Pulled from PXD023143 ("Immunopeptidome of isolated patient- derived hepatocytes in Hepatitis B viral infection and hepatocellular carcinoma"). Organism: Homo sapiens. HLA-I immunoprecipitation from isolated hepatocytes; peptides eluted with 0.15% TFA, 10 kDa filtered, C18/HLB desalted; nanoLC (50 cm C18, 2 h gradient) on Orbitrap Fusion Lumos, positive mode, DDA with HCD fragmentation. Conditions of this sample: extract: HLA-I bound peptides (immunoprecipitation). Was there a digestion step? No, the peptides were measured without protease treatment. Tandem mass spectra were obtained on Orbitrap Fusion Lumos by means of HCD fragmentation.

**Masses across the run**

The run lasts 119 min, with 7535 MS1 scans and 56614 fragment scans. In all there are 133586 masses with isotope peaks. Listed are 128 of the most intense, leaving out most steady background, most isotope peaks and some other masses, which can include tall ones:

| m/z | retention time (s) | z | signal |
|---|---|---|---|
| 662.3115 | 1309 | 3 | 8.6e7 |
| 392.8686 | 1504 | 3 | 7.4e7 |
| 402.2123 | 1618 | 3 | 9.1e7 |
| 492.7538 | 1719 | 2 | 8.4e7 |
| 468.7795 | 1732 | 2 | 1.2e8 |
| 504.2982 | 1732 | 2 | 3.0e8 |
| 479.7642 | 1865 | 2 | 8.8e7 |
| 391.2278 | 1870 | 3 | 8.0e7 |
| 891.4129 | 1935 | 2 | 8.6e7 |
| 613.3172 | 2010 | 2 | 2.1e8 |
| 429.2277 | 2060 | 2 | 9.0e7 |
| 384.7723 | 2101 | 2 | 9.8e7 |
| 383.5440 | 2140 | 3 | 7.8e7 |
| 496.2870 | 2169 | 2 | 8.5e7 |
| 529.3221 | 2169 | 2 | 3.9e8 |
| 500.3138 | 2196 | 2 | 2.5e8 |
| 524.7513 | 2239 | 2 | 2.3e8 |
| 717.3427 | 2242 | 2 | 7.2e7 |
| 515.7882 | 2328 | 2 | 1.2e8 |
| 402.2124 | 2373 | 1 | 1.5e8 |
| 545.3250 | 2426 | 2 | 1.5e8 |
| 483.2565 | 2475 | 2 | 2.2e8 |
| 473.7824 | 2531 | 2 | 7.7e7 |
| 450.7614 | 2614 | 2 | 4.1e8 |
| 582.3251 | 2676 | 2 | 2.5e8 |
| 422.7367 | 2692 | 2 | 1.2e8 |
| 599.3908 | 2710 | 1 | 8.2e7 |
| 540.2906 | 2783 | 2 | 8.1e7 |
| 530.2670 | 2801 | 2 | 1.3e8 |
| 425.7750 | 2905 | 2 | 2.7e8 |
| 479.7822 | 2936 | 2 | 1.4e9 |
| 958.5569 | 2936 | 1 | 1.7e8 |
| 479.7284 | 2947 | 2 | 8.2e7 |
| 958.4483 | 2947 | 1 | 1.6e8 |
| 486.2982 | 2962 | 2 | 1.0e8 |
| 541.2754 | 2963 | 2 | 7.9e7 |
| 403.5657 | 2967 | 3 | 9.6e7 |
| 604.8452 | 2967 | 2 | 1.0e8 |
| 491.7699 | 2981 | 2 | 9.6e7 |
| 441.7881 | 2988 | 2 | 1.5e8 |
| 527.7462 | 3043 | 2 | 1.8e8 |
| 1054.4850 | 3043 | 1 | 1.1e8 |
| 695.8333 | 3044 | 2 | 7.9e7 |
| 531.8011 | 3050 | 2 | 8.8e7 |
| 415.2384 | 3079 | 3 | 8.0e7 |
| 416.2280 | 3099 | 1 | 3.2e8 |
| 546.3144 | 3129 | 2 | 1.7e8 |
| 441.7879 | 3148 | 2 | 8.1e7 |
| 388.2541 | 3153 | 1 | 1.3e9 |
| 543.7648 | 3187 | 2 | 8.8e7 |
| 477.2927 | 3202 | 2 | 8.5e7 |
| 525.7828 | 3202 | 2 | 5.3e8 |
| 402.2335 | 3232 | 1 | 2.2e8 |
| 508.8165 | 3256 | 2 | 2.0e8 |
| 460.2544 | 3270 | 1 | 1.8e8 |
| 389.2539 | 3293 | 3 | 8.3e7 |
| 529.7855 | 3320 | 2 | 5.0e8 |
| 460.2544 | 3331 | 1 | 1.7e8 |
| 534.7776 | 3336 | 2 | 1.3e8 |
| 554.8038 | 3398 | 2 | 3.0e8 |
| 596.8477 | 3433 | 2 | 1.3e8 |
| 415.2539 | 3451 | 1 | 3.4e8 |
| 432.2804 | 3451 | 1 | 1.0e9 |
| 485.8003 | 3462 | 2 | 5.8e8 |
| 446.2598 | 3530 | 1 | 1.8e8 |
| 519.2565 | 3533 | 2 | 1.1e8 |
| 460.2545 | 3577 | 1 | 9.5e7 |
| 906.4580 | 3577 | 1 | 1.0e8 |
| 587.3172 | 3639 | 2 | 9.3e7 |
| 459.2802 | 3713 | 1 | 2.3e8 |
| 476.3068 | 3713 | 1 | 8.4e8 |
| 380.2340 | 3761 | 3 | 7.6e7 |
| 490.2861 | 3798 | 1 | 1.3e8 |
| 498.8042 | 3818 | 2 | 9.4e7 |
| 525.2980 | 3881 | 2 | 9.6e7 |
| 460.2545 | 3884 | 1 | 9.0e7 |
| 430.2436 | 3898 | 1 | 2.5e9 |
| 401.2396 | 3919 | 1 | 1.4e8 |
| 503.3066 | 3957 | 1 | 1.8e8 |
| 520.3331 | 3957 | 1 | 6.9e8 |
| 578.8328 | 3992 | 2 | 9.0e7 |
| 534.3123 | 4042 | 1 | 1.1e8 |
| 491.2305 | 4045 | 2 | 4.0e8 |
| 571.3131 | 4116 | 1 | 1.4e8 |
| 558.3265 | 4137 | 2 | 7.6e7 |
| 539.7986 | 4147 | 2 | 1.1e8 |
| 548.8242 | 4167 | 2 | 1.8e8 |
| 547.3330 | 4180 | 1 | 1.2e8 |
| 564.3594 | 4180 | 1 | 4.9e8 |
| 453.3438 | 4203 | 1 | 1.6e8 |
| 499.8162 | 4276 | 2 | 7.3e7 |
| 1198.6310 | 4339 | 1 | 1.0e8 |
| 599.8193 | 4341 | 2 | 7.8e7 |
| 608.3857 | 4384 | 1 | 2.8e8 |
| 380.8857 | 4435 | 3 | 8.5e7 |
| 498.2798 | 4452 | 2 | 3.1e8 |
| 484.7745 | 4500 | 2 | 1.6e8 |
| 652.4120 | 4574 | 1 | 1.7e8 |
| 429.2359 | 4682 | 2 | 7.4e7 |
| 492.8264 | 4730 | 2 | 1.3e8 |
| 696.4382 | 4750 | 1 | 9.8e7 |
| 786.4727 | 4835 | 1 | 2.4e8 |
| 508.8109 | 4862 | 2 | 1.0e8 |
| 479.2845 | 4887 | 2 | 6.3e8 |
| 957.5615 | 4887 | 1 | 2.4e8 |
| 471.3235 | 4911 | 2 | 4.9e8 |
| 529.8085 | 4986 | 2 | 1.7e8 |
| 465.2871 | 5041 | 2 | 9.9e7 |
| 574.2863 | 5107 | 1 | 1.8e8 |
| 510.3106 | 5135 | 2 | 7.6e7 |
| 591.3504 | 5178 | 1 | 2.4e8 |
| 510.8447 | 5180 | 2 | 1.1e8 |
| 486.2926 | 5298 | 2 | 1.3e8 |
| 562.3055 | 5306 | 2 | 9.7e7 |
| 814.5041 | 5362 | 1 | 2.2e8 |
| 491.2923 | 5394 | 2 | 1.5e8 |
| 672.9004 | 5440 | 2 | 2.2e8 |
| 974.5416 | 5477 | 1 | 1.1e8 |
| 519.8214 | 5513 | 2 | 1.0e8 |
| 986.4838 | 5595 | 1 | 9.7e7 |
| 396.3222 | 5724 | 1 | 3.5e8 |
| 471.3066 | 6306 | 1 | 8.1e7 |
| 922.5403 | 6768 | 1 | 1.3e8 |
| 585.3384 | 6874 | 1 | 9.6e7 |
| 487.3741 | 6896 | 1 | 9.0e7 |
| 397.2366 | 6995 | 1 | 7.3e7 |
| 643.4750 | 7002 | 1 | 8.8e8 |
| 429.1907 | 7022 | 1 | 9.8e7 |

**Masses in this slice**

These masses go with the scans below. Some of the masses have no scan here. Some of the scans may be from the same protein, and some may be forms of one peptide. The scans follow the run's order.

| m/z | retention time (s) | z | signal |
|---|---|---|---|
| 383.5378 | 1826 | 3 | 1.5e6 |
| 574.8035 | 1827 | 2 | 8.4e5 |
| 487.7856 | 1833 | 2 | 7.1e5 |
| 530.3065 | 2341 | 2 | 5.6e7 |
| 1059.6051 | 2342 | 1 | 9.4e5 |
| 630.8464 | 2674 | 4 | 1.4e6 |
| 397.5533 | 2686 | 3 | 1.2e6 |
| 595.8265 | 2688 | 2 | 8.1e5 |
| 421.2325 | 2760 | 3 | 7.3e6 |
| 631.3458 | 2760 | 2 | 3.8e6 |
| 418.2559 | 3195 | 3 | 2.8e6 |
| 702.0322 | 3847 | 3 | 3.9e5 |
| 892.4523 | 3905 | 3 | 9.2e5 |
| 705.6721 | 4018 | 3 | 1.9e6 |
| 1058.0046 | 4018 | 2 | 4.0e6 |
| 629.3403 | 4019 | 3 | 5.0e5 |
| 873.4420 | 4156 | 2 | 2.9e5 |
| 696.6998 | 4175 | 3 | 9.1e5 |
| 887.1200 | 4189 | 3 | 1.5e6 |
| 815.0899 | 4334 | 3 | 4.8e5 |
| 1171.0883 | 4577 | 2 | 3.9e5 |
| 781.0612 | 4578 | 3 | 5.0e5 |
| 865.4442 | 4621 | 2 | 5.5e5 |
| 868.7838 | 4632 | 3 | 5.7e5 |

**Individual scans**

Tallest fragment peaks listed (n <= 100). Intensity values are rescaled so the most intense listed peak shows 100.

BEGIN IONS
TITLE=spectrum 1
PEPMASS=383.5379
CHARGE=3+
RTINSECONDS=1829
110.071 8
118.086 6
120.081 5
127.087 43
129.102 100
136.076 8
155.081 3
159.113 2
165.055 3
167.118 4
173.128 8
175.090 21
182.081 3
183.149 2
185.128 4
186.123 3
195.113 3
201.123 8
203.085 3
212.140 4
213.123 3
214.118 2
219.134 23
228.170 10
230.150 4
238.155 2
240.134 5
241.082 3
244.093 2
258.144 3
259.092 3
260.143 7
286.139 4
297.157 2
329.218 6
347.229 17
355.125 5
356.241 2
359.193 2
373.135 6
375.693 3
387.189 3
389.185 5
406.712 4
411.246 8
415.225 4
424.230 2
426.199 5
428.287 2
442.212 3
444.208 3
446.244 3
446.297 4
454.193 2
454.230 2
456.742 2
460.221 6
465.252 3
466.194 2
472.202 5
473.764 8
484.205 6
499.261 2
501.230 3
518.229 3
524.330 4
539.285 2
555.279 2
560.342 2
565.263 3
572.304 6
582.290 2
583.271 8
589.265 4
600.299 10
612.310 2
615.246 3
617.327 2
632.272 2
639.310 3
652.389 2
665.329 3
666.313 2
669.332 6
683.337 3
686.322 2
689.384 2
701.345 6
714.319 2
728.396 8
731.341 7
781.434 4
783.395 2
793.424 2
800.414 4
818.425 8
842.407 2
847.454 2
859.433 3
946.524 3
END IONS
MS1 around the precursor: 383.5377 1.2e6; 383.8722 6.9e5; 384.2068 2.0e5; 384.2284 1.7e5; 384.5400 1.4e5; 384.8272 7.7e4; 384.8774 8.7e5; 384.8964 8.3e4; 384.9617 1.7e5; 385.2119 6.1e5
Suggested sequence: AMKEENVKTV (99%)
Source protein: Carbamoyl-phosphate synthase [ammonia], mitochondrial (CPS1, P31327)
Fragment annotation: y1 at 118.086; y2 at 219.134; y3 at 347.229; y4 at 446.297; y5 at 560.342; y6 at 689.384; y7 at 818.425; y8 at 946.524; y8 2+ at 473.764; y9 2+ at 539.285; b2 at 203.085; b4 at 460.221; b5 at 589.265; y2-H2O at 201.123; y3-H2O at 329.218; y4-H2O at 428.287; y7-H2O at 800.414; y8-NH3 2+ at 465.252; b4-H2O at 442.212; a2 at 175.090; internal EEN-H2O at 355.125; internal EEN at 373.135; internal KEE at 387.189; internal MKE at 389.185; internal EENV at 472.202; internal KEEN at 501.230; internal MKEE at 518.229

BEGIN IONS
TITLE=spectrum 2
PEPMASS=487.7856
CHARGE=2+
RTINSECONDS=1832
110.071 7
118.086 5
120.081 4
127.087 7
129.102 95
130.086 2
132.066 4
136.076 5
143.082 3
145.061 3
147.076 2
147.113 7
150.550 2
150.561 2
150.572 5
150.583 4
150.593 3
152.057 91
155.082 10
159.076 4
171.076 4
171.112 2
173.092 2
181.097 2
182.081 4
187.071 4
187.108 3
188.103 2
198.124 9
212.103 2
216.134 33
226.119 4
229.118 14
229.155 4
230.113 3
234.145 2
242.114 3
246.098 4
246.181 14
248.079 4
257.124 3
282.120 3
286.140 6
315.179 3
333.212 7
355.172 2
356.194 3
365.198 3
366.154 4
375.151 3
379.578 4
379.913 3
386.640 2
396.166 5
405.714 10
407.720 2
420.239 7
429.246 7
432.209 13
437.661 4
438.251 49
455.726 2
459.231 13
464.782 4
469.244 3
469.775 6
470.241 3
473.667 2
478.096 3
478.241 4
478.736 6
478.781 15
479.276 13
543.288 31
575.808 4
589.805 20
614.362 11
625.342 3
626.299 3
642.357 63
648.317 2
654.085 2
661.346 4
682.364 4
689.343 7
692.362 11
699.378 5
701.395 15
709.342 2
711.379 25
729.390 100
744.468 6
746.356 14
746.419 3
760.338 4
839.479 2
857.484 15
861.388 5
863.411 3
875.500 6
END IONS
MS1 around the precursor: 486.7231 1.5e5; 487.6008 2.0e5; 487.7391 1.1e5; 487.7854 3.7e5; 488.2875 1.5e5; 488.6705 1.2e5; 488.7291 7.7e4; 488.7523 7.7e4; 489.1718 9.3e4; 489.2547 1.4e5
Suggested sequence: ASRVEVSKV (99%)
Source protein: Carbamoyl-phosphate synthase [ammonia], mitochondrial (CPS1, P31327)
Fragment annotation: y1 at 118.086; y2 at 246.181; y3 at 333.212; b2 at 159.076; b3 at 315.179; b5 at 543.288; b6 at 642.357; b7 at 729.390; b7 2+ at 365.198; b8 at 857.484; b8 2+ at 429.246; y2-NH3 at 229.155; b7-H2O at 711.379; b7-H2O 2+ at 356.194; b8-H2O at 839.479; b8-H2O 2+ at 420.239; a6 at 614.362; a7 at 701.395; prec-H2O 2+ at 478.781; prec-NH3 2+ at 479.276

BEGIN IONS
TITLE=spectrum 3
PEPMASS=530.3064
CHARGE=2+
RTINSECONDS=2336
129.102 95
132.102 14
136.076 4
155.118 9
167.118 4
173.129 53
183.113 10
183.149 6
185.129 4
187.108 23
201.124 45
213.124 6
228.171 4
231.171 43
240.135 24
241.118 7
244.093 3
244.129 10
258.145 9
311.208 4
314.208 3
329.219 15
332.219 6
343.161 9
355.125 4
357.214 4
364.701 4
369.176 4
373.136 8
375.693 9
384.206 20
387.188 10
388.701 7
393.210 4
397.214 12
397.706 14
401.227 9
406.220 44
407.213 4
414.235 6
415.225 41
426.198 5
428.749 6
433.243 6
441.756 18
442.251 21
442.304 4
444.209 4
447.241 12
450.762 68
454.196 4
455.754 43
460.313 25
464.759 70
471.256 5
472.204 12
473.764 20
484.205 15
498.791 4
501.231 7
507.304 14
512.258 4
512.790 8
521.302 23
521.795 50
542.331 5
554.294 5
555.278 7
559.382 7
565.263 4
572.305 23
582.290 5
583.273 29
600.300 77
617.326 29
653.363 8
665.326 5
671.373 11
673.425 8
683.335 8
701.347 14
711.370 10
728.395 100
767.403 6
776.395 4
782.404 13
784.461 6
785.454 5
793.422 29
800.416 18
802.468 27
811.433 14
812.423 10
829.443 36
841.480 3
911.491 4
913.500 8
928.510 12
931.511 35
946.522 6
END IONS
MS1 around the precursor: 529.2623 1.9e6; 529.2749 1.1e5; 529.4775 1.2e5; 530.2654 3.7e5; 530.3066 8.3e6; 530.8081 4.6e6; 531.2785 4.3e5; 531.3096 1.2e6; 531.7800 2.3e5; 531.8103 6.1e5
Suggested sequence: KEENVKTVL (99%)
Source protein: Carbamoyl-phosphate synthase [ammonia], mitochondrial (CPS1, P31327)
Fragment annotation: y1 at 132.102; y2 at 231.171; y3 at 332.219; y4 at 460.313; y5 at 559.382; y6 at 673.425; y7 at 802.468; y8 at 931.511; b2 at 258.145; b3 at 387.188; b4 at 501.231; b5 at 600.300; b6 at 728.395; b6 2+ at 364.701; b7 at 829.443; b7 2+ at 415.225; b8 at 928.510; b8 2+ at 464.759; y3-H2O at 314.208; y4-H2O at 442.304; y7-H2O at 784.461; y8-H2O at 913.500; b2-H2O at 240.135; b2-NH3 at 241.118; b3-H2O at 369.176; b4-NH3 at 484.205; b5-H2O at 582.290; b5-NH3 at 583.273; b6-NH3 at 711.370; b7-H2O at 811.433; b7-NH3 at 812.423; b7-H2O 2+ at 406.220; b8-NH3 at 911.491; b8-H2O 2+ at 455.754; a5 at 572.305; prec-H2O 2+ at 521.302; prec-NH3 2+ at 521.795; internal TV-CO at 173.129; internal TV-H2O at 183.113; internal TV at 201.124; internal VK at 228.171; internal EN at 244.093; internal VKT-H2O at 311.208; internal VKT at 329.219; internal ENV at 343.161; internal EEN-H2O at 355.125; internal EEN at 373.136; internal ENVK at 471.256; internal EENV at 472.204

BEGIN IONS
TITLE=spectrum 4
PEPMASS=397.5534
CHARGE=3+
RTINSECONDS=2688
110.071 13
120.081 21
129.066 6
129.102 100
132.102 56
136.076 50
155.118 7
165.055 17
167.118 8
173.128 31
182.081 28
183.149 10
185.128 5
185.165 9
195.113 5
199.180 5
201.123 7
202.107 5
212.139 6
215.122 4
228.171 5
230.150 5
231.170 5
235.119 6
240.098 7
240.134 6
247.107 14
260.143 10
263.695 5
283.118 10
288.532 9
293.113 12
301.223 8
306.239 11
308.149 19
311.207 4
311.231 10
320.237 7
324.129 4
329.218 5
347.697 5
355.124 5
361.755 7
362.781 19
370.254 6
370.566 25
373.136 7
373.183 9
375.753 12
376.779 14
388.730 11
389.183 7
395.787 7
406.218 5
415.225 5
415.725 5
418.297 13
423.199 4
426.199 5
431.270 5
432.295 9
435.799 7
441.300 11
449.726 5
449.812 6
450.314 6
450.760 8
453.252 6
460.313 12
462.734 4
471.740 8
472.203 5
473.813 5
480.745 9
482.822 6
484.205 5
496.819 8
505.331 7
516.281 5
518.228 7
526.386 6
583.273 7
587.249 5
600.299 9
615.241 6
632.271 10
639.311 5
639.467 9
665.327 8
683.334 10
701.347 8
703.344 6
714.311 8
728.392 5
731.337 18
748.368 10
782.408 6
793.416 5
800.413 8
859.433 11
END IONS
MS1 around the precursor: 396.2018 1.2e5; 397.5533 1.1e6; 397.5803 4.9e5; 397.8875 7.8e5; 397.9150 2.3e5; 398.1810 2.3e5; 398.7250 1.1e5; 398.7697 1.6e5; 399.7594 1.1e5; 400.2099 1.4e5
Relative to scan 3, this peptide measures about 131.04 Da heavier. The peaks in common include scan 3's y1, y2 and y4. Shifted by that mass: scan 3's b2 to 389.183 (b3 here), b3 to 518.228 (b4 here), b4 to 632.271 (b5 here), b5 to 731.337 (b6 here), b6 to 859.433 (b7 here).
Suggested sequence: MKEENVKTVL (98%)
Source protein: Carbamoyl-phosphate synthase [ammonia], mitochondrial (CPS1, P31327)
Fragment annotation: y1 at 132.102; y2 at 231.170; y4 at 460.313; b2 at 260.143; b3 at 389.183; b4 at 518.228; b5 at 632.271; b6 at 731.337; b7 at 859.433; b8 2+ at 480.745; b5-NH3 at 615.241; b6-NH3 at 714.311; b8-H2O 2+ at 471.740; a6 at 703.344

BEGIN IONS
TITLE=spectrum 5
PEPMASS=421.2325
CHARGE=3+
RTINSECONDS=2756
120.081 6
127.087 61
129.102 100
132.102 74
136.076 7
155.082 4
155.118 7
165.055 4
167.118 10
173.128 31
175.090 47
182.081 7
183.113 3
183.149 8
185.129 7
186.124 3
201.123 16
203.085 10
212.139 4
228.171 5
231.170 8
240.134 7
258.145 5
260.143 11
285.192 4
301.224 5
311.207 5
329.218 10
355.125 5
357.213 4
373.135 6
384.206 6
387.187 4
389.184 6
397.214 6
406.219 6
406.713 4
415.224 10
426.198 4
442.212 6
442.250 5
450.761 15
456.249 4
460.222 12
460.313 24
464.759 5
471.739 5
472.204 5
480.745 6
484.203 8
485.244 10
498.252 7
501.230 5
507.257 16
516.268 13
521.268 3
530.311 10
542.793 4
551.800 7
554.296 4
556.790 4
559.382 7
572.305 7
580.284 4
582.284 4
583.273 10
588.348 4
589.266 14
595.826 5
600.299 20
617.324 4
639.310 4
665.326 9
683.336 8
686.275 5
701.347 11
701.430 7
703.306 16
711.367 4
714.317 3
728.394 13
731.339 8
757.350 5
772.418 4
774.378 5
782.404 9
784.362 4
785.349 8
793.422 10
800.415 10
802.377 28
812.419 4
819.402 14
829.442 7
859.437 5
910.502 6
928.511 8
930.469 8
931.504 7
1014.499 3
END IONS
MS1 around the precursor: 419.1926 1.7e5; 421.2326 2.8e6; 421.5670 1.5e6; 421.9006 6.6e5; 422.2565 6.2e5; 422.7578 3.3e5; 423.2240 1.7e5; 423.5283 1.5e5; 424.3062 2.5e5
Compared with scan 4, the neutral mass is about 71.04 Da heavier. Recurring here: that scan's y1, y2 and y4. Shifted by that mass: scan 4's b3 to 460.222 (b4 here), b4 to 589.266 (b5 here), b5 to 703.306 (b6 here), b6 to 802.377 (b7 here), b7 to 930.469 (b8 here).
Suggested sequence: AMKEENVKTVL (99%)
Source protein: Carbamoyl-phosphate synthase [ammonia], mitochondrial (CPS1, P31327)
Fragment annotation: y1 at 132.102; y2 at 231.170; y4 at 460.313; y5 at 559.382; y8 at 931.504; y9 2+ at 530.311; y10 2+ at 595.826; b2 at 203.085; b4 at 460.222; b5 at 589.266; b6 at 703.306; b7 at 802.377; b8 at 930.469; b9 2+ at 516.268; b4-H2O at 442.212; b6-NH3 at 686.275; b7-H2O at 784.362; b7-NH3 at 785.349; b9-NH3 at 1014.499; b9-H2O 2+ at 507.257; b10-H2O 2+ at 556.790; a2 at 175.090; a7 at 774.378; internal VKT-H2O at 311.207; internal VKT at 329.218; internal EEN-H2O at 355.125; internal EEN at 373.135; internal KEE at 387.187; internal MKE at 389.184; internal EENV at 472.204; internal KEEN at 501.230

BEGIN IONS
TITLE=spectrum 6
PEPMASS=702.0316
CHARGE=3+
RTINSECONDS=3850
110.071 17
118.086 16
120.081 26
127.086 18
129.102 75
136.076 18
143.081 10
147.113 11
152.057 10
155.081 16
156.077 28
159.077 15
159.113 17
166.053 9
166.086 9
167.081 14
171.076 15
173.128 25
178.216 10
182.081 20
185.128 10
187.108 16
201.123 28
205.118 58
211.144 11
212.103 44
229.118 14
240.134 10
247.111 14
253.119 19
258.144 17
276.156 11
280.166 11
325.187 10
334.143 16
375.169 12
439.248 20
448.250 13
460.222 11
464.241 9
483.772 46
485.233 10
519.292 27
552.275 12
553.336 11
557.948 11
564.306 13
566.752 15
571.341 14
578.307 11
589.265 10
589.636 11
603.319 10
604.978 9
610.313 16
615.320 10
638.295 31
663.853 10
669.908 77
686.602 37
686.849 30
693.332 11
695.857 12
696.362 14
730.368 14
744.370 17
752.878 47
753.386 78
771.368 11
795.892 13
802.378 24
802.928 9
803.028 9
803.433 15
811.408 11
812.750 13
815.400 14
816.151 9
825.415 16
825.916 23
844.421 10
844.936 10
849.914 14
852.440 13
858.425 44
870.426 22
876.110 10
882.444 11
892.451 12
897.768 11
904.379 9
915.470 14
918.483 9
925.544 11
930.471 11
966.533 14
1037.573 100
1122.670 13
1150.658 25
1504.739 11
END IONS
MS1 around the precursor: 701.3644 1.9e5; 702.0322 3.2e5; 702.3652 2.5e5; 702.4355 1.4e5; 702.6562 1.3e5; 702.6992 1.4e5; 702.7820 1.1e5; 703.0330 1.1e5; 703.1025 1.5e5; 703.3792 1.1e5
Relative to scan 5, this peptide measures about 842.40 Da heavier. Shared peaks include that scan's b4, b5, b7 and b8.
Suggested sequence: AMKEENVKTVLM[+15.9949]NPNIASV (99%)
Source protein: Carbamoyl-phosphate synthase [ammonia], mitochondrial (CPS1, P31327)
Fragment annotation: y1 at 118.086; y2 at 205.118; y3 at 276.156; b4 at 460.222; b5 at 589.265; b7 at 802.378; b8 at 930.471; b12 2+ at 695.857; b13 at 1504.739; b13 2+ at 752.878; b15 2+ at 858.425; y2-H2O at 187.108; y3-H2O at 258.144; b12-H2O 2+ at 686.849; b13-NH3 2+ at 744.370; b15-NH3 2+ at 849.914; b12 2+ M+1 at 696.362

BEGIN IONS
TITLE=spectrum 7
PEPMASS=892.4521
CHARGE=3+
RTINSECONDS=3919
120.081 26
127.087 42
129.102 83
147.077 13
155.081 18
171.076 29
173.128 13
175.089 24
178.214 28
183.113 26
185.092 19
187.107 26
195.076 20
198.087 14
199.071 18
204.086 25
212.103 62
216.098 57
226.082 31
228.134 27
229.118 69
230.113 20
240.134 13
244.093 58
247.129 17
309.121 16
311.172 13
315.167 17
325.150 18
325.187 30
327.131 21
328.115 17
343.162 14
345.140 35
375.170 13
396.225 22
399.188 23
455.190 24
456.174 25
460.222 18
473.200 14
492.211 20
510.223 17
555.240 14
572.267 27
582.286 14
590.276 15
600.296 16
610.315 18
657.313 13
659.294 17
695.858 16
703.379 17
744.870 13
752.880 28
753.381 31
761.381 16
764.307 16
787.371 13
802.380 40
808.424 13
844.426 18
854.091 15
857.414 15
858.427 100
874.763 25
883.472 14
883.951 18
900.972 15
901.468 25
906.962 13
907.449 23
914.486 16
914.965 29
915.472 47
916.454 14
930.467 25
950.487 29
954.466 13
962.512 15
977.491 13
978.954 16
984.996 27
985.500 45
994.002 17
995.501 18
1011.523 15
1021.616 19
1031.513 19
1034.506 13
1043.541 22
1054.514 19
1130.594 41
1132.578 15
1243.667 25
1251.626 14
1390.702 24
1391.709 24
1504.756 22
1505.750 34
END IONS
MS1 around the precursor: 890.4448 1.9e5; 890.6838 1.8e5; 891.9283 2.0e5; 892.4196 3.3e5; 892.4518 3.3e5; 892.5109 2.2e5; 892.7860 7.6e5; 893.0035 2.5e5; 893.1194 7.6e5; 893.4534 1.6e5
Compared with scan 6, the neutral mass is about 571.26 Da heavier. Recurring here: scan 6's b4, b7, b8, b12 2+, b13, b13 2+ and b15 2+.
Suggested sequence: AMKEENVKTVLM[+15.9949]NPNIASVQTNEV (99%)
Source protein: Carbamoyl-phosphate synthase [ammonia], mitochondrial (CPS1, P31327)
Fragment annotation: y2 at 247.129; y5 at 590.276; b4 at 460.222; b7 at 802.380; b8 at 930.467; b9 at 1031.513; b10 at 1130.594; b11 at 1243.667; b12 at 1390.702; b12 2+ at 695.858; b13 at 1504.756; b13 2+ at 752.880; b15 2+ at 858.427; b16 2+ at 914.965; b17 2+ at 950.487; b18 2+ at 994.002; b19 2+ at 1043.541; y2-H2O at 229.118; y3-H2O at 343.162; y5-H2O at 572.267; b18-H2O 2+ at 984.996; b18-NH3 2+ at 985.500; a2 at 175.089; internal SVQ at 315.167; internal PNI at 325.187; internal TNE-H2O at 327.131; internal TNE at 345.140; internal LM[+15.9949]N at 375.170; internal PNIA at 396.225; internal QTNE at 473.200; b13 2+ M+1 at 753.381; b16 2+ M+1 at 915.472; b12 M+1 at 1391.709; b13 M+1 at 1505.750

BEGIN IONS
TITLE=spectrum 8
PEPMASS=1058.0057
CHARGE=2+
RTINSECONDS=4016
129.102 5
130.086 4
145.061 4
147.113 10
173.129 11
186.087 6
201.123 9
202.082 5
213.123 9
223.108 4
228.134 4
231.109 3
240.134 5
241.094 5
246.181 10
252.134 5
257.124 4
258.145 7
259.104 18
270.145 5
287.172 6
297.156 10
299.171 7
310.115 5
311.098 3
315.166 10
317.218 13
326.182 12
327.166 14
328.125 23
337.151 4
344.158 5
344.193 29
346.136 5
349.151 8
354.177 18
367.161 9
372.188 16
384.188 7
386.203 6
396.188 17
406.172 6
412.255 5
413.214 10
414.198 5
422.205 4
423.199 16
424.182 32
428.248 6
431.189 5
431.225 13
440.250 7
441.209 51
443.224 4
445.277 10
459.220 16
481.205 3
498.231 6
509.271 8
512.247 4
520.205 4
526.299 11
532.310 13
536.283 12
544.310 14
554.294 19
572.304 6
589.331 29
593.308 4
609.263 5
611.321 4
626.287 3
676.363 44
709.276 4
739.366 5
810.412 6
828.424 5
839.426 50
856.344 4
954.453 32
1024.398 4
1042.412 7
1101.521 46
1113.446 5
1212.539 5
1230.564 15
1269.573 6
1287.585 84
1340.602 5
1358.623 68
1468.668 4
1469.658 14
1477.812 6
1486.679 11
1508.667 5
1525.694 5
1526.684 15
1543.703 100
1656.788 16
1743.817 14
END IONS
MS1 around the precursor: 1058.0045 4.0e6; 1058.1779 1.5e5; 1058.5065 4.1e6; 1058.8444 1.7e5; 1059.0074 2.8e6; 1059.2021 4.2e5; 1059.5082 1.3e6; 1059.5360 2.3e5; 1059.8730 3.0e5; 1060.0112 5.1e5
Suggested sequence: GSGGLSIGQAGEFDYSGSQAVK (99%)
Source protein: Carbamoyl-phosphate synthase [ammonia], mitochondrial (CPS1, P31327)
Fragment annotation: y1 at 147.113; y2 at 246.181; y3 at 317.218; y4 at 445.277; y5 at 532.310; y6 at 589.331; y7 at 676.363; y8 at 839.426; y9 at 954.453; y10 at 1101.521; y11 at 1230.564; y12 at 1287.585; y13 at 1358.623; y14 at 1486.679; y15 at 1543.703; y16 at 1656.788; y17 at 1743.817; b2 at 145.061; b3 at 202.082; b4 at 259.104; b5 at 372.188; b6 at 459.220; b7 at 572.304; b10 at 828.424; b16 at 1526.684; y1-H2O at 129.102; y1-NH3 at 130.086; y4-NH3 at 428.248; y12-H2O at 1269.573; y13-H2O at 1340.602; y14-H2O at 1468.668; y14-NH3 at 1469.658; y15-H2O at 1525.694; b4-H2O at 241.094; b5-H2O at 354.177; b6-H2O at 441.209; b7-H2O at 554.294; b8-H2O at 611.321; b10-H2O at 810.412; b16-H2O at 1508.667; a4 at 231.109; a5 at 344.193; a6 at 431.225; a7 at 544.310; internal LS-CO at 173.129; internal GQ at 186.087; internal LS at 201.123; internal GGL at 228.134; internal GLS-H2O at 240.134; internal GQA at 257.124; internal GLS at 258.145; internal IGQ at 299.171; internal SGGL at 315.166; internal GSQA at 344.158; internal SIGQ at 386.203

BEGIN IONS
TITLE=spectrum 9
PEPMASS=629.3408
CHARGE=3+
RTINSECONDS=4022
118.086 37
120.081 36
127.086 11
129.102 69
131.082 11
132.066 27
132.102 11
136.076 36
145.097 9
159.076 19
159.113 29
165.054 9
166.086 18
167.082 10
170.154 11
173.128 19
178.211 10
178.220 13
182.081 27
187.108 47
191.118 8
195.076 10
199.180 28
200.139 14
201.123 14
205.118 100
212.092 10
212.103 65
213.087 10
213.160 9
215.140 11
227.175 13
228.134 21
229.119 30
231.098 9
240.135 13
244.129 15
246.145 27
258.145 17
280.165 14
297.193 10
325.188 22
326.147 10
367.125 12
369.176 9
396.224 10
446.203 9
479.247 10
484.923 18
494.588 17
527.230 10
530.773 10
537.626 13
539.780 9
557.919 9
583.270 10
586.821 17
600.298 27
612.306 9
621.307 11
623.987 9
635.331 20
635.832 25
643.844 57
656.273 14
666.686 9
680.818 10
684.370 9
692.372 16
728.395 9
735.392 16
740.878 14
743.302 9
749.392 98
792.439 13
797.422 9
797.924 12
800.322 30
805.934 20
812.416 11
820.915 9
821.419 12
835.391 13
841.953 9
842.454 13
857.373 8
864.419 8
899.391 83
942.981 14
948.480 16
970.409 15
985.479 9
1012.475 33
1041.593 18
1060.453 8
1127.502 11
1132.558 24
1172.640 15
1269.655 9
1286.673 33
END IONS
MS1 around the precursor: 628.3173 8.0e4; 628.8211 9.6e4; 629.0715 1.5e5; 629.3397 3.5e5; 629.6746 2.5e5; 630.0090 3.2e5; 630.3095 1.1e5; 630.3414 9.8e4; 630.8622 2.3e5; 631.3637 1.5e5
Against scan 3, this peptide measures about 826.40 Da heavier. Recurring here: that scan's b2, b5 and b6.
Suggested sequence: KEENVKTVLMNPNIASV (99%)
Source protein: Carbamoyl-phosphate synthase [ammonia], mitochondrial (CPS1, P31327)
Fragment annotation: y1 at 118.086; y2 at 205.118; b2 at 258.145; b5 at 600.298; b6 at 728.395; b9 at 1041.593; b10 at 1172.640; b10 2+ at 586.821; b11 at 1286.673; b11 2+ at 643.844; b12 2+ at 692.372; b13 2+ at 749.392; b14 2+ at 805.934; y2-H2O at 187.108; b2-H2O at 240.135; b3-H2O at 369.176; b5-NH3 at 583.270; b7-NH3 at 812.416; b11-NH3 at 1269.655; b11-NH3 2+ at 635.331; b13-NH3 2+ at 740.878; b14-NH3 2+ at 797.422; internal PNI at 325.188; internal NPN at 326.147; internal PNIA at 396.224; b11-NH3 2+ M+1 at 635.832; b14-NH3 2+ M+1 at 797.924
Further peaks fit a co-eluting peptide: HEM[+15.9949]IESGVINL [z=2] - y1 at 132.102; y2 at 246.145; b4 at 527.230; b5 at 656.273; b6 at 743.302; b7 at 800.322; b8 at 899.391; b9 at 1012.475

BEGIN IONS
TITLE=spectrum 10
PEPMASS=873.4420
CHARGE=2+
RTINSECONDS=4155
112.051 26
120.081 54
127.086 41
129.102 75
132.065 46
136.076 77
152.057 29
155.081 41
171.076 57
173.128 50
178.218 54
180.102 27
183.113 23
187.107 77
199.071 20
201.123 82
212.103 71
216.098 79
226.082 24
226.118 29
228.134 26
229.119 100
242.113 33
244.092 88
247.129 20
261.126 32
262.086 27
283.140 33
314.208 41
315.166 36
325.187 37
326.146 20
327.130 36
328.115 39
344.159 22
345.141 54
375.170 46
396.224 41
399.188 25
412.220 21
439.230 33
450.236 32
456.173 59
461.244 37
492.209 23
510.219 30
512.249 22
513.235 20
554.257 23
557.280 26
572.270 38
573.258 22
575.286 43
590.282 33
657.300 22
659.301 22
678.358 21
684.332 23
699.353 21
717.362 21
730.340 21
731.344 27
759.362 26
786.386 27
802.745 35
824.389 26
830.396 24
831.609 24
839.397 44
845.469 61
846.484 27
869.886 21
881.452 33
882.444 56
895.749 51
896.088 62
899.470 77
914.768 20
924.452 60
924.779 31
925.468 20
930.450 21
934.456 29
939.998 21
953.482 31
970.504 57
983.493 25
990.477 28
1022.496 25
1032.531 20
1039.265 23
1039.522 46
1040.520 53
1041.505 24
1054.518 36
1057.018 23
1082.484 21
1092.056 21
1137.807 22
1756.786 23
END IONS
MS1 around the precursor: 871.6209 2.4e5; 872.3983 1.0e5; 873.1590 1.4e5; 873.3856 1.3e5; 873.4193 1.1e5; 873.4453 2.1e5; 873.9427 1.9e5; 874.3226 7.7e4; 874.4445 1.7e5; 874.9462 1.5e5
Relative to scan 7, the neutral mass is about 929.47 Da lighter. Recurring here: scan 7's y2 and y5. Moved by the same mass: that scan's b10 to 201.123 (b2 here), b11 to 314.208 (b3 here), b12 to 461.244 (b4 here), b13 to 575.286 (b5 here).
Suggested sequence: TVLM[+15.9949]NPNIASVQTNEV (99%)
Source protein: Carbamoyl-phosphate synthase [ammonia], mitochondrial (CPS1, P31327)
Fragment annotation: y2 at 247.129; y5 at 590.282; b2 at 201.123; b3 at 314.208; b4 at 461.244; b5 at 575.286; b7 at 786.386; b8 at 899.470; b9 at 970.504; y2-H2O at 229.119; y5-H2O at 572.270; y5-NH3 at 573.258; y7-NH3 at 759.362; y8-NH3 at 830.396; b2-H2O at 183.113; b5-H2O at 557.280; b8-H2O at 881.452; b8-NH3 at 882.444; b9-NH3 at 953.482; b10-H2O at 1039.522; b10-NH3 at 1040.520; a2 at 173.128; internal SVQ at 315.166; internal PNI at 325.187; internal NPN at 326.146; internal TNE-H2O at 327.130; internal QTN at 344.159; internal TNE at 345.141; internal LM[+15.9949]N at 375.170; internal PNIA at 396.224; internal NPNI at 439.230

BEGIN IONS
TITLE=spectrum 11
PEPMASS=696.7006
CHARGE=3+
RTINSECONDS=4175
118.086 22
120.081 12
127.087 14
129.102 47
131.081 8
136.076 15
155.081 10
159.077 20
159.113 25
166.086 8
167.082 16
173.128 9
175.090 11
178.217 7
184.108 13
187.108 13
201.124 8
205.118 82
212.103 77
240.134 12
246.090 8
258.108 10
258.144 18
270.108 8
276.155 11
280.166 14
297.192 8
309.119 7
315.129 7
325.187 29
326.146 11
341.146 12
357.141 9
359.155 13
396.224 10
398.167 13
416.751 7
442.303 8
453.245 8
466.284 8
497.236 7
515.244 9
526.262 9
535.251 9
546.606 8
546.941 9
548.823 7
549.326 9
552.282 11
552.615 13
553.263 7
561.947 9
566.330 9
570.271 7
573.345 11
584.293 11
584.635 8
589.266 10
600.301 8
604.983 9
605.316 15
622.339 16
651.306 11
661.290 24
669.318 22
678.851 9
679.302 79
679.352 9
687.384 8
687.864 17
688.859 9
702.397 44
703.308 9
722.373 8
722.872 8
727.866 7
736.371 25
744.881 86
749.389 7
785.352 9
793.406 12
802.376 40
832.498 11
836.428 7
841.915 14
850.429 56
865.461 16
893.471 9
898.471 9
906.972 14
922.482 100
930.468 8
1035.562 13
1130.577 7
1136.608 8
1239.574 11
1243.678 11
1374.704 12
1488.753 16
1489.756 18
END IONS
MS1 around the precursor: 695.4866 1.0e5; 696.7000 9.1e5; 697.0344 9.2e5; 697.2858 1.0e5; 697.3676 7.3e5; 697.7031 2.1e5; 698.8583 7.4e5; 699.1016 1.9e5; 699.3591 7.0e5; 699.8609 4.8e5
Relative to scan 6, the neutral mass is about 15.99 Da lighter. Recurring here: scan 6's b5, b7, b8, y1, y2 and y3. Moved by the same mass, divided by the ion's charge: that scan's b12 2+ to 687.864, b13 to 1488.753, b13 2+ to 744.881, b15 2+ to 850.429.
Suggested sequence: AMKEENVKTVLMNPNIASV (99%)
Source protein: Carbamoyl-phosphate synthase [ammonia], mitochondrial (CPS1, P31327)
Fragment annotation: y1 at 118.086; y2 at 205.118; y3 at 276.155; b5 at 589.266; b6 at 703.308; b7 at 802.376; b8 at 930.468; b11 at 1243.678; b11 2+ at 622.339; b12 at 1374.704; b12 2+ at 687.864; b13 at 1488.753; b13 2+ at 744.881; b14 2+ at 793.406; b15 2+ at 850.429; b16 2+ at 906.972; y2-H2O at 187.108; y3-H2O at 258.144; b7-NH3 at 785.352; b12-H2O 2+ at 678.851; b12-NH3 2+ at 679.352; b13-NH3 2+ at 736.371; b15-NH3 2+ at 841.915; a2 at 175.090; internal PNI at 325.187; internal NPN at 326.146; internal PNIA at 396.224; internal KTVL at 442.303; b13 M+1 at 1489.756

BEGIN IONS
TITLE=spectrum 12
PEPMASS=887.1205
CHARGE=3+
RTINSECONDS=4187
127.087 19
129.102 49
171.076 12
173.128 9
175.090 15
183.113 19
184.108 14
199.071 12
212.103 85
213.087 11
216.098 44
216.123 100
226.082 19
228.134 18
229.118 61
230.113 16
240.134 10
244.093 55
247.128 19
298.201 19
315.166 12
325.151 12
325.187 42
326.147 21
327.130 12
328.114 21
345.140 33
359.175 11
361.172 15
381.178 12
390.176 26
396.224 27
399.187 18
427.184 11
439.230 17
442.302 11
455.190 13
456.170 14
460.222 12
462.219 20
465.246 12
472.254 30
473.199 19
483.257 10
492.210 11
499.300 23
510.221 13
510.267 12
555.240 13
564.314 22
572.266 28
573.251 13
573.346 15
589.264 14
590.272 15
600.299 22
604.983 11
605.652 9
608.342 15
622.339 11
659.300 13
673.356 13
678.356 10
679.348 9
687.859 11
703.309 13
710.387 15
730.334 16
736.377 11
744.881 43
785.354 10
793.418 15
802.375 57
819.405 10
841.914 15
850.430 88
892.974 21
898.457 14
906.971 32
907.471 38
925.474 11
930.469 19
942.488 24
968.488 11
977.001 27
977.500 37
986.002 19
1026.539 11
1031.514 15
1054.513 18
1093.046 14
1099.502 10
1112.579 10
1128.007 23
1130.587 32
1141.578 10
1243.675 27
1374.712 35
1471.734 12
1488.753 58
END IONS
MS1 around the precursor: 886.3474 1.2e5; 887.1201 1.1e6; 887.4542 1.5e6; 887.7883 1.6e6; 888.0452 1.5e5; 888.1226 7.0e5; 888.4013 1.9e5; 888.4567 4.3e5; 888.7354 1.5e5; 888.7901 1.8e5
Compared with scan 7, the neutral mass is about 15.99 Da lighter. Shared peaks include that scan's b4, b7, b8, b9, b10, b11, y2 and y5. Moved by the same mass, divided by the ion's charge: scan 7's b12 to 1374.712, b12 2+ to 687.859, b13 to 1488.753, b13 2+ to 744.881, b15 2+ to 850.430.
Suggested sequence: AMKEENVKTVLMNPNIASVQTNEV (99%)
Source protein: Carbamoyl-phosphate synthase [ammonia], mitochondrial (CPS1, P31327)
Fragment annotation: y2 at 247.128; y3 at 361.172; y4 at 462.219; y5 at 590.272; b4 at 460.222; b5 at 589.264; b6 at 703.309; b7 at 802.375; b8 at 930.469; b9 at 1031.514; b10 at 1130.587; b11 at 1243.675; b11 2+ at 622.339; b12 at 1374.712; b12 2+ at 687.859; b13 at 1488.753; b13 2+ at 744.881; b15 2+ at 850.430; b16 2+ at 906.971; b17 2+ at 942.488; b18 2+ at 986.002; y2-H2O at 229.118; y5-H2O at 572.266; y5-NH3 at 573.251; b7-NH3 at 785.354; b10-H2O at 1112.579; b12-NH3 2+ at 679.348; b13-NH3 at 1471.734; b15-NH3 2+ at 841.914; b16-NH3 2+ at 898.457; b18-H2O 2+ at 977.001; b18-NH3 2+ at 977.500; b19-H2O 2+ at 1026.539; b21-NH3 2+ at 1141.578; a2 at 175.090; internal NP-CO at 184.108; internal NP at 212.103; internal TN at 216.098; internal EN-H2O at 226.082; internal NI at 228.134; internal QT at 230.113; internal EN at 244.093; internal SVQ at 315.166; internal PNI at 325.187; internal NPN at 326.147; internal TNE-H2O at 327.130; internal TNE at 345.140; internal LMN at 359.175; internal PNIA at 396.224; internal NPNI at 439.230; internal KTVL at 442.302; internal QTNE at 473.199; internal PNIAS at 483.257; b16 2+ M+1 at 907.471

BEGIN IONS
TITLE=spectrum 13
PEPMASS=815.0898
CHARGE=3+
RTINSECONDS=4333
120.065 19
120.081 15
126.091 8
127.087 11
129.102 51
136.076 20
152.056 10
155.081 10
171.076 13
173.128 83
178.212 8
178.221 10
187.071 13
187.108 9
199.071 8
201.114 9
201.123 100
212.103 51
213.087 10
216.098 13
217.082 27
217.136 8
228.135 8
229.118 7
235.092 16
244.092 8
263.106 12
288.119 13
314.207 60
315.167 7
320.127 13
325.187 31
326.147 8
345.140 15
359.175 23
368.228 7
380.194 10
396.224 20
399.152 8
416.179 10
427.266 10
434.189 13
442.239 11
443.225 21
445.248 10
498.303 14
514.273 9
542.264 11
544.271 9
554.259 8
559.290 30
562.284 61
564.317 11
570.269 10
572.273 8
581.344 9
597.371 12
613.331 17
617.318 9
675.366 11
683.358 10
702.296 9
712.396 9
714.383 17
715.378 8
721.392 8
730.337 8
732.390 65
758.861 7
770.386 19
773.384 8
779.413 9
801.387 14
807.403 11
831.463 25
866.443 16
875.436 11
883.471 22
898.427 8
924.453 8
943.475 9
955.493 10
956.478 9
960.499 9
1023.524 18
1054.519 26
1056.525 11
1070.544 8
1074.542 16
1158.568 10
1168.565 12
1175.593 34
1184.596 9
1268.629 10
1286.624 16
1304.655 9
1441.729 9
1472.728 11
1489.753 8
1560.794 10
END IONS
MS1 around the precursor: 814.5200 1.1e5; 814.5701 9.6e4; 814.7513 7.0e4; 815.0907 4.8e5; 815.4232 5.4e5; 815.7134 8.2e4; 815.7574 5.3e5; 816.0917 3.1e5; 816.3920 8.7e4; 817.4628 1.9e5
Suggested sequence: TVLMNPNIASVQTNEVGLKQADT (99%)
Source protein: Carbamoyl-phosphate synthase [ammonia], mitochondrial (CPS1, P31327)
Fragment annotation: y1 at 120.065; y2 at 235.092; y4 at 434.189; y5 at 562.284; y6 at 675.366; y7 at 732.390; y8 at 831.463; y9 at 960.499; y10 at 1074.542; y11 at 1175.593; y14 at 1489.753; y15 at 1560.794; b2 at 201.123; b3 at 314.207; b4 at 445.248; b5 at 559.290; b7 at 770.386; b8 at 883.471; y2-H2O at 217.082; y3-H2O at 288.119; y4-H2O at 416.179; y5-H2O at 544.271; y7-H2O at 714.383; y9-NH3 at 943.475; y10-H2O at 1056.525; y11-NH3 at 1158.568; y12-NH3 at 1286.624; y14-NH3 at 1472.728; b5-NH3 at 542.264; b8-NH3 at 866.443; b10-H2O at 1023.524; a2 at 173.128; internal AD at 187.071; internal SV at 187.108; internal NP at 212.103; internal TN at 216.098; internal NI at 228.135; internal EV at 229.118; internal NE at 244.092; internal SVQ at 315.167; internal PNI at 325.187; internal NPN at 326.147; internal TNE at 345.140; internal LMN at 359.175; internal PNIA at 396.224; internal GLKQ at 427.266; internal VQTN at 443.225

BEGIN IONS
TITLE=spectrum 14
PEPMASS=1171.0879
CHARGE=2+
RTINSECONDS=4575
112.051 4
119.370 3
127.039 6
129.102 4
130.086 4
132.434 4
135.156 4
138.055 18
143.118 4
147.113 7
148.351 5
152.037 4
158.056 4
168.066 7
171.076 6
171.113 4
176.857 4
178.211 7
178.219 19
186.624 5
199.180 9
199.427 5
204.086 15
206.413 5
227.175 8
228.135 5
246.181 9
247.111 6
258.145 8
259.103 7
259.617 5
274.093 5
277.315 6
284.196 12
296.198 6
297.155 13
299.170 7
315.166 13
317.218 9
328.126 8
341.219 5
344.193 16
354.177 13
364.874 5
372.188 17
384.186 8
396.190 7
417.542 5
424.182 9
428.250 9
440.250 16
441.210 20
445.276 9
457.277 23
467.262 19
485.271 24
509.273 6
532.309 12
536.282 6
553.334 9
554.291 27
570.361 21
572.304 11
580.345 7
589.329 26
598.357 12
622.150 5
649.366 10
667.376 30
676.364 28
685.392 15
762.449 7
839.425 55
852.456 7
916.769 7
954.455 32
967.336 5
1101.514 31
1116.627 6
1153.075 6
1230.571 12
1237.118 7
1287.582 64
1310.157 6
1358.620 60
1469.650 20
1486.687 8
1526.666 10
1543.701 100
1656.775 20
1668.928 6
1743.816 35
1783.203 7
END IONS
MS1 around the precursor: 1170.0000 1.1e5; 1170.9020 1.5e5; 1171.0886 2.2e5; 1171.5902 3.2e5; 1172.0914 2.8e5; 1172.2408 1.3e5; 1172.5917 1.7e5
Relative to scan 8, this peptide measures about 226.16 Da heavier. Recurring here: that scan's y10, y11, y12, y13, y14, y15, y16 and y17. Moved by the same mass: that scan's b3 to 428.250 (b5 here), b4 to 485.271 (b6 here), b5 to 598.357 (b7 here), b6 to 685.392 (b8 here).
Suggested sequence: ILGSGGLSIGQAGEFDYSGSQAVK (98%)
Source protein: Carbamoyl-phosphate synthase [ammonia], mitochondrial (CPS1, P31327)
Fragment annotation: y1 at 147.113; y2 at 246.181; y3 at 317.218; y4 at 445.276; y5 at 532.309; y6 at 589.329; y7 at 676.364; y8 at 839.425; y9 at 954.455; y10 at 1101.514; y11 at 1230.571; y12 at 1287.582; y13 at 1358.620; y14 at 1486.687; y15 at 1543.701; y16 at 1656.775; y17 at 1743.816; b2 at 227.175; b3 at 284.196; b5 at 428.250; b6 at 485.271; b7 at 598.357; b8 at 685.392; y1-H2O at 129.102; y1-NH3 at 130.086; y6-NH3 at 572.304; y14-NH3 at 1469.650; y15-NH3 at 1526.666; b6-H2O at 467.262; b7-H2O at 580.345; b8-H2O at 667.376; a2 at 199.180; a6 at 457.277; a7 at 570.361; internal LG-CO at 143.118; internal LG at 171.113; internal GGL at 228.135; internal LGS at 258.145; internal GSGG at 259.103; internal IGQ at 299.170; internal LGSG at 315.166

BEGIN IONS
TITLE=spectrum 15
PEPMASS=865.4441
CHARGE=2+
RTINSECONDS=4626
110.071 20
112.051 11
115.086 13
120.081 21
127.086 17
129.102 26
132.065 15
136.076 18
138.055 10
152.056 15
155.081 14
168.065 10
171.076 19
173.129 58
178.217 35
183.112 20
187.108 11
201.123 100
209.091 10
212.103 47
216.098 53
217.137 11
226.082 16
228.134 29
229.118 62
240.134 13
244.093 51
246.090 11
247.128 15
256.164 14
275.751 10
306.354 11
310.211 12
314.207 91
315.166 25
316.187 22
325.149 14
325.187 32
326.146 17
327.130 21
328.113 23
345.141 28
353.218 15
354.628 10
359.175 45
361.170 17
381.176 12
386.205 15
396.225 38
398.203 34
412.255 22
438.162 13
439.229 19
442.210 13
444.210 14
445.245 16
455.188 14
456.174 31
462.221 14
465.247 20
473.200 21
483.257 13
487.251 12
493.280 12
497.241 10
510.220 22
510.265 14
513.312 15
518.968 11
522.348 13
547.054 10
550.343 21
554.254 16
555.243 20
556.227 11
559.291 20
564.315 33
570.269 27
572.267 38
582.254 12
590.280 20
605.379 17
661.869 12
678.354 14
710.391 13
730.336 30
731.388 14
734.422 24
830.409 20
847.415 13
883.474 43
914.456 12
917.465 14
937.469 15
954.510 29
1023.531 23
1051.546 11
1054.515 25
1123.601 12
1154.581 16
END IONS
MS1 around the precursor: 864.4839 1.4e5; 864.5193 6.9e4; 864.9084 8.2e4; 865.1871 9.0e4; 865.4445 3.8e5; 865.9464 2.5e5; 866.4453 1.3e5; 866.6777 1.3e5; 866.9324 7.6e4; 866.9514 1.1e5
Relative to scan 10, the neutral mass is about 16.00 Da lighter. Shared peaks include scan 10's b2, b3, y2 and y5. Moved by the same mass: scan 10's b4 to 445.245, b5 to 559.291, b8 to 883.474, b9 to 954.510.
Suggested sequence: TVLMNPNIASVQTNEV (99%)
Source protein: Carbamoyl-phosphate synthase [ammonia], mitochondrial (CPS1, P31327)
Fragment annotation: y2 at 247.128; y3 at 361.170; y4 at 462.221; y5 at 590.280; y8 at 847.415; b2 at 201.123; b3 at 314.207; b4 at 445.245; b5 at 559.291; b8 at 883.474; b9 at 954.510; y2-H2O at 229.118; y4-H2O at 444.210; y5-H2O at 572.267; y11-NH3 at 1154.581; b2-H2O at 183.112; b9-NH3 at 937.469; b10-H2O at 1023.531; b11-NH3 at 1123.601; a2 at 173.129; internal SVQ at 315.166; internal PNI at 325.187; internal NPN at 326.146; internal TNE-H2O at 327.130; internal TNE at 345.141; internal LMN at 359.175; internal NIAS at 386.205; internal PNIA at 396.225; internal NPNI at 439.229; internal QTNE at 473.200; internal PNIAS at 483.257

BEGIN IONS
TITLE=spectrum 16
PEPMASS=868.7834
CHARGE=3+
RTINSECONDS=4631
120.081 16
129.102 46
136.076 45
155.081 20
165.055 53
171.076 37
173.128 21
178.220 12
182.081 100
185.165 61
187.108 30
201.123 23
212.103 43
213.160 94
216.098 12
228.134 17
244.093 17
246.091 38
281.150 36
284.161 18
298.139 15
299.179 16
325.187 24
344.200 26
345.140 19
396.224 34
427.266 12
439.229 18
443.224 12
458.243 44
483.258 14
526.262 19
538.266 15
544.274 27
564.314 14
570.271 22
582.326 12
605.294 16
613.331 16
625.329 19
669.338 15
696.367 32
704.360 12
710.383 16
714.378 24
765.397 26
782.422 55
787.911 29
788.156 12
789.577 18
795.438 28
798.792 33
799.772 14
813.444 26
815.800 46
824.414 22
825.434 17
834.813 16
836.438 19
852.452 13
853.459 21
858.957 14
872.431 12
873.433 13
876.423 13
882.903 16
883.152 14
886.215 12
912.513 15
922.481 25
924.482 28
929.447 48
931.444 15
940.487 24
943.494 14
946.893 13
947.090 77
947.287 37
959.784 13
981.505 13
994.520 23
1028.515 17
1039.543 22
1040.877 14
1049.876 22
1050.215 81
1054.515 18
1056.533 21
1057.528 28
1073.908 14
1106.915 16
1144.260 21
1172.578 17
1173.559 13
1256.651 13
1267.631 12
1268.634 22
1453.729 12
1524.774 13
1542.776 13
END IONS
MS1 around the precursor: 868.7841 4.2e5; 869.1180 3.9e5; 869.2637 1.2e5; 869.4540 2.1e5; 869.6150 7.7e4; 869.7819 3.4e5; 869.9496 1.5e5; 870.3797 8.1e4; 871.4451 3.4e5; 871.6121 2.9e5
Suggested sequence: VLMNPNIASVQTNEVGLKQADTVY (99%)
Source protein: Carbamoyl-phosphate synthase [ammonia], mitochondrial (CPS1, P31327)
Fragment annotation: y1 at 182.081; y2 at 281.150; y7 at 824.414; y9 at 994.520; b2 at 213.160; b3 at 344.200; b4 at 458.243; b6 at 669.338; b7 at 782.422; b8 at 853.459; b9 at 940.487; b5-NH3 at 538.266; b7-NH3 at 765.397; b8-NH3 at 836.438; b9-H2O at 922.481; a2 at 185.165; internal PNI at 325.187; internal TNE at 345.140; internal PNIA at 396.224; internal GLKQ at 427.266; internal NPNI at 439.229; internal VQTN at 443.224; internal PNIAS at 483.258; internal PNIASV at 582.326; immonium Y at 136.076

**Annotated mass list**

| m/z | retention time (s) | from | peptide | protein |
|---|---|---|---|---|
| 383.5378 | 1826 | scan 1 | AMKEENVKTV | CPS1 |
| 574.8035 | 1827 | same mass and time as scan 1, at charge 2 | AMKEENVKTV | CPS1 |
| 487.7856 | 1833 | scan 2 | ASRVEVSKV | CPS1 |
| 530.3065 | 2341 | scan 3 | KEENVKTVL | CPS1 |
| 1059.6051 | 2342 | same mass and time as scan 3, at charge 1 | KEENVKTVL | CPS1 |
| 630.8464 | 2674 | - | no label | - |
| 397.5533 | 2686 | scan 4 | MKEENVKTVL | CPS1 |
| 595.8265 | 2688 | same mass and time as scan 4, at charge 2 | MKEENVKTVL | CPS1 |
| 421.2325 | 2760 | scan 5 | AMKEENVKTVL | CPS1 |
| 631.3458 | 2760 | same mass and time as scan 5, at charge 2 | AMKEENVKTVL | CPS1 |
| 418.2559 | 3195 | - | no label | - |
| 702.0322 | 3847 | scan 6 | AMKEENVKTVLM[+15.9949]NPNIASV | CPS1 |
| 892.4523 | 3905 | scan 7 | AMKEENVKTVLM[+15.9949]NPNIASVQTNEV | CPS1 |
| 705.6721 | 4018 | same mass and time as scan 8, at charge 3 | GSGGLSIGQAGEFDYSGSQAVK | CPS1 |
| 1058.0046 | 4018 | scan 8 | GSGGLSIGQAGEFDYSGSQAVK | CPS1 |
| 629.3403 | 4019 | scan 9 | KEENVKTVLMNPNIASV | CPS1 |
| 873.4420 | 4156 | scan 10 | TVLM[+15.9949]NPNIASVQTNEV | CPS1 |
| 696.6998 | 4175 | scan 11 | AMKEENVKTVLMNPNIASV | CPS1 |
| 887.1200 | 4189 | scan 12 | AMKEENVKTVLMNPNIASVQTNEV | CPS1 |
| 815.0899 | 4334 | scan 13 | TVLMNPNIASVQTNEVGLKQADT | CPS1 |
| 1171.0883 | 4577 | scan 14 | ILGSGGLSIGQAGEFDYSGSQAVK | CPS1 |
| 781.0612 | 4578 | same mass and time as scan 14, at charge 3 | ILGSGGLSIGQAGEFDYSGSQAVK | CPS1 |
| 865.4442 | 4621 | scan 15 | TVLMNPNIASVQTNEV | CPS1 |
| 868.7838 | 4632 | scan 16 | VLMNPNIASVQTNEVGLKQADTVY | CPS1 |

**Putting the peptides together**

- Scans 1, 2, 3, 4, 5, 6, 7, 8, 9, 10, 11, 12, 13, 14, 15 and 16: 13 peptides of Carbamoyl-phosphate synthase [ammonia], mitochondrial (CPS1, P31327). These scans cover residues 417-425 and 427-483 of its 1500 residues.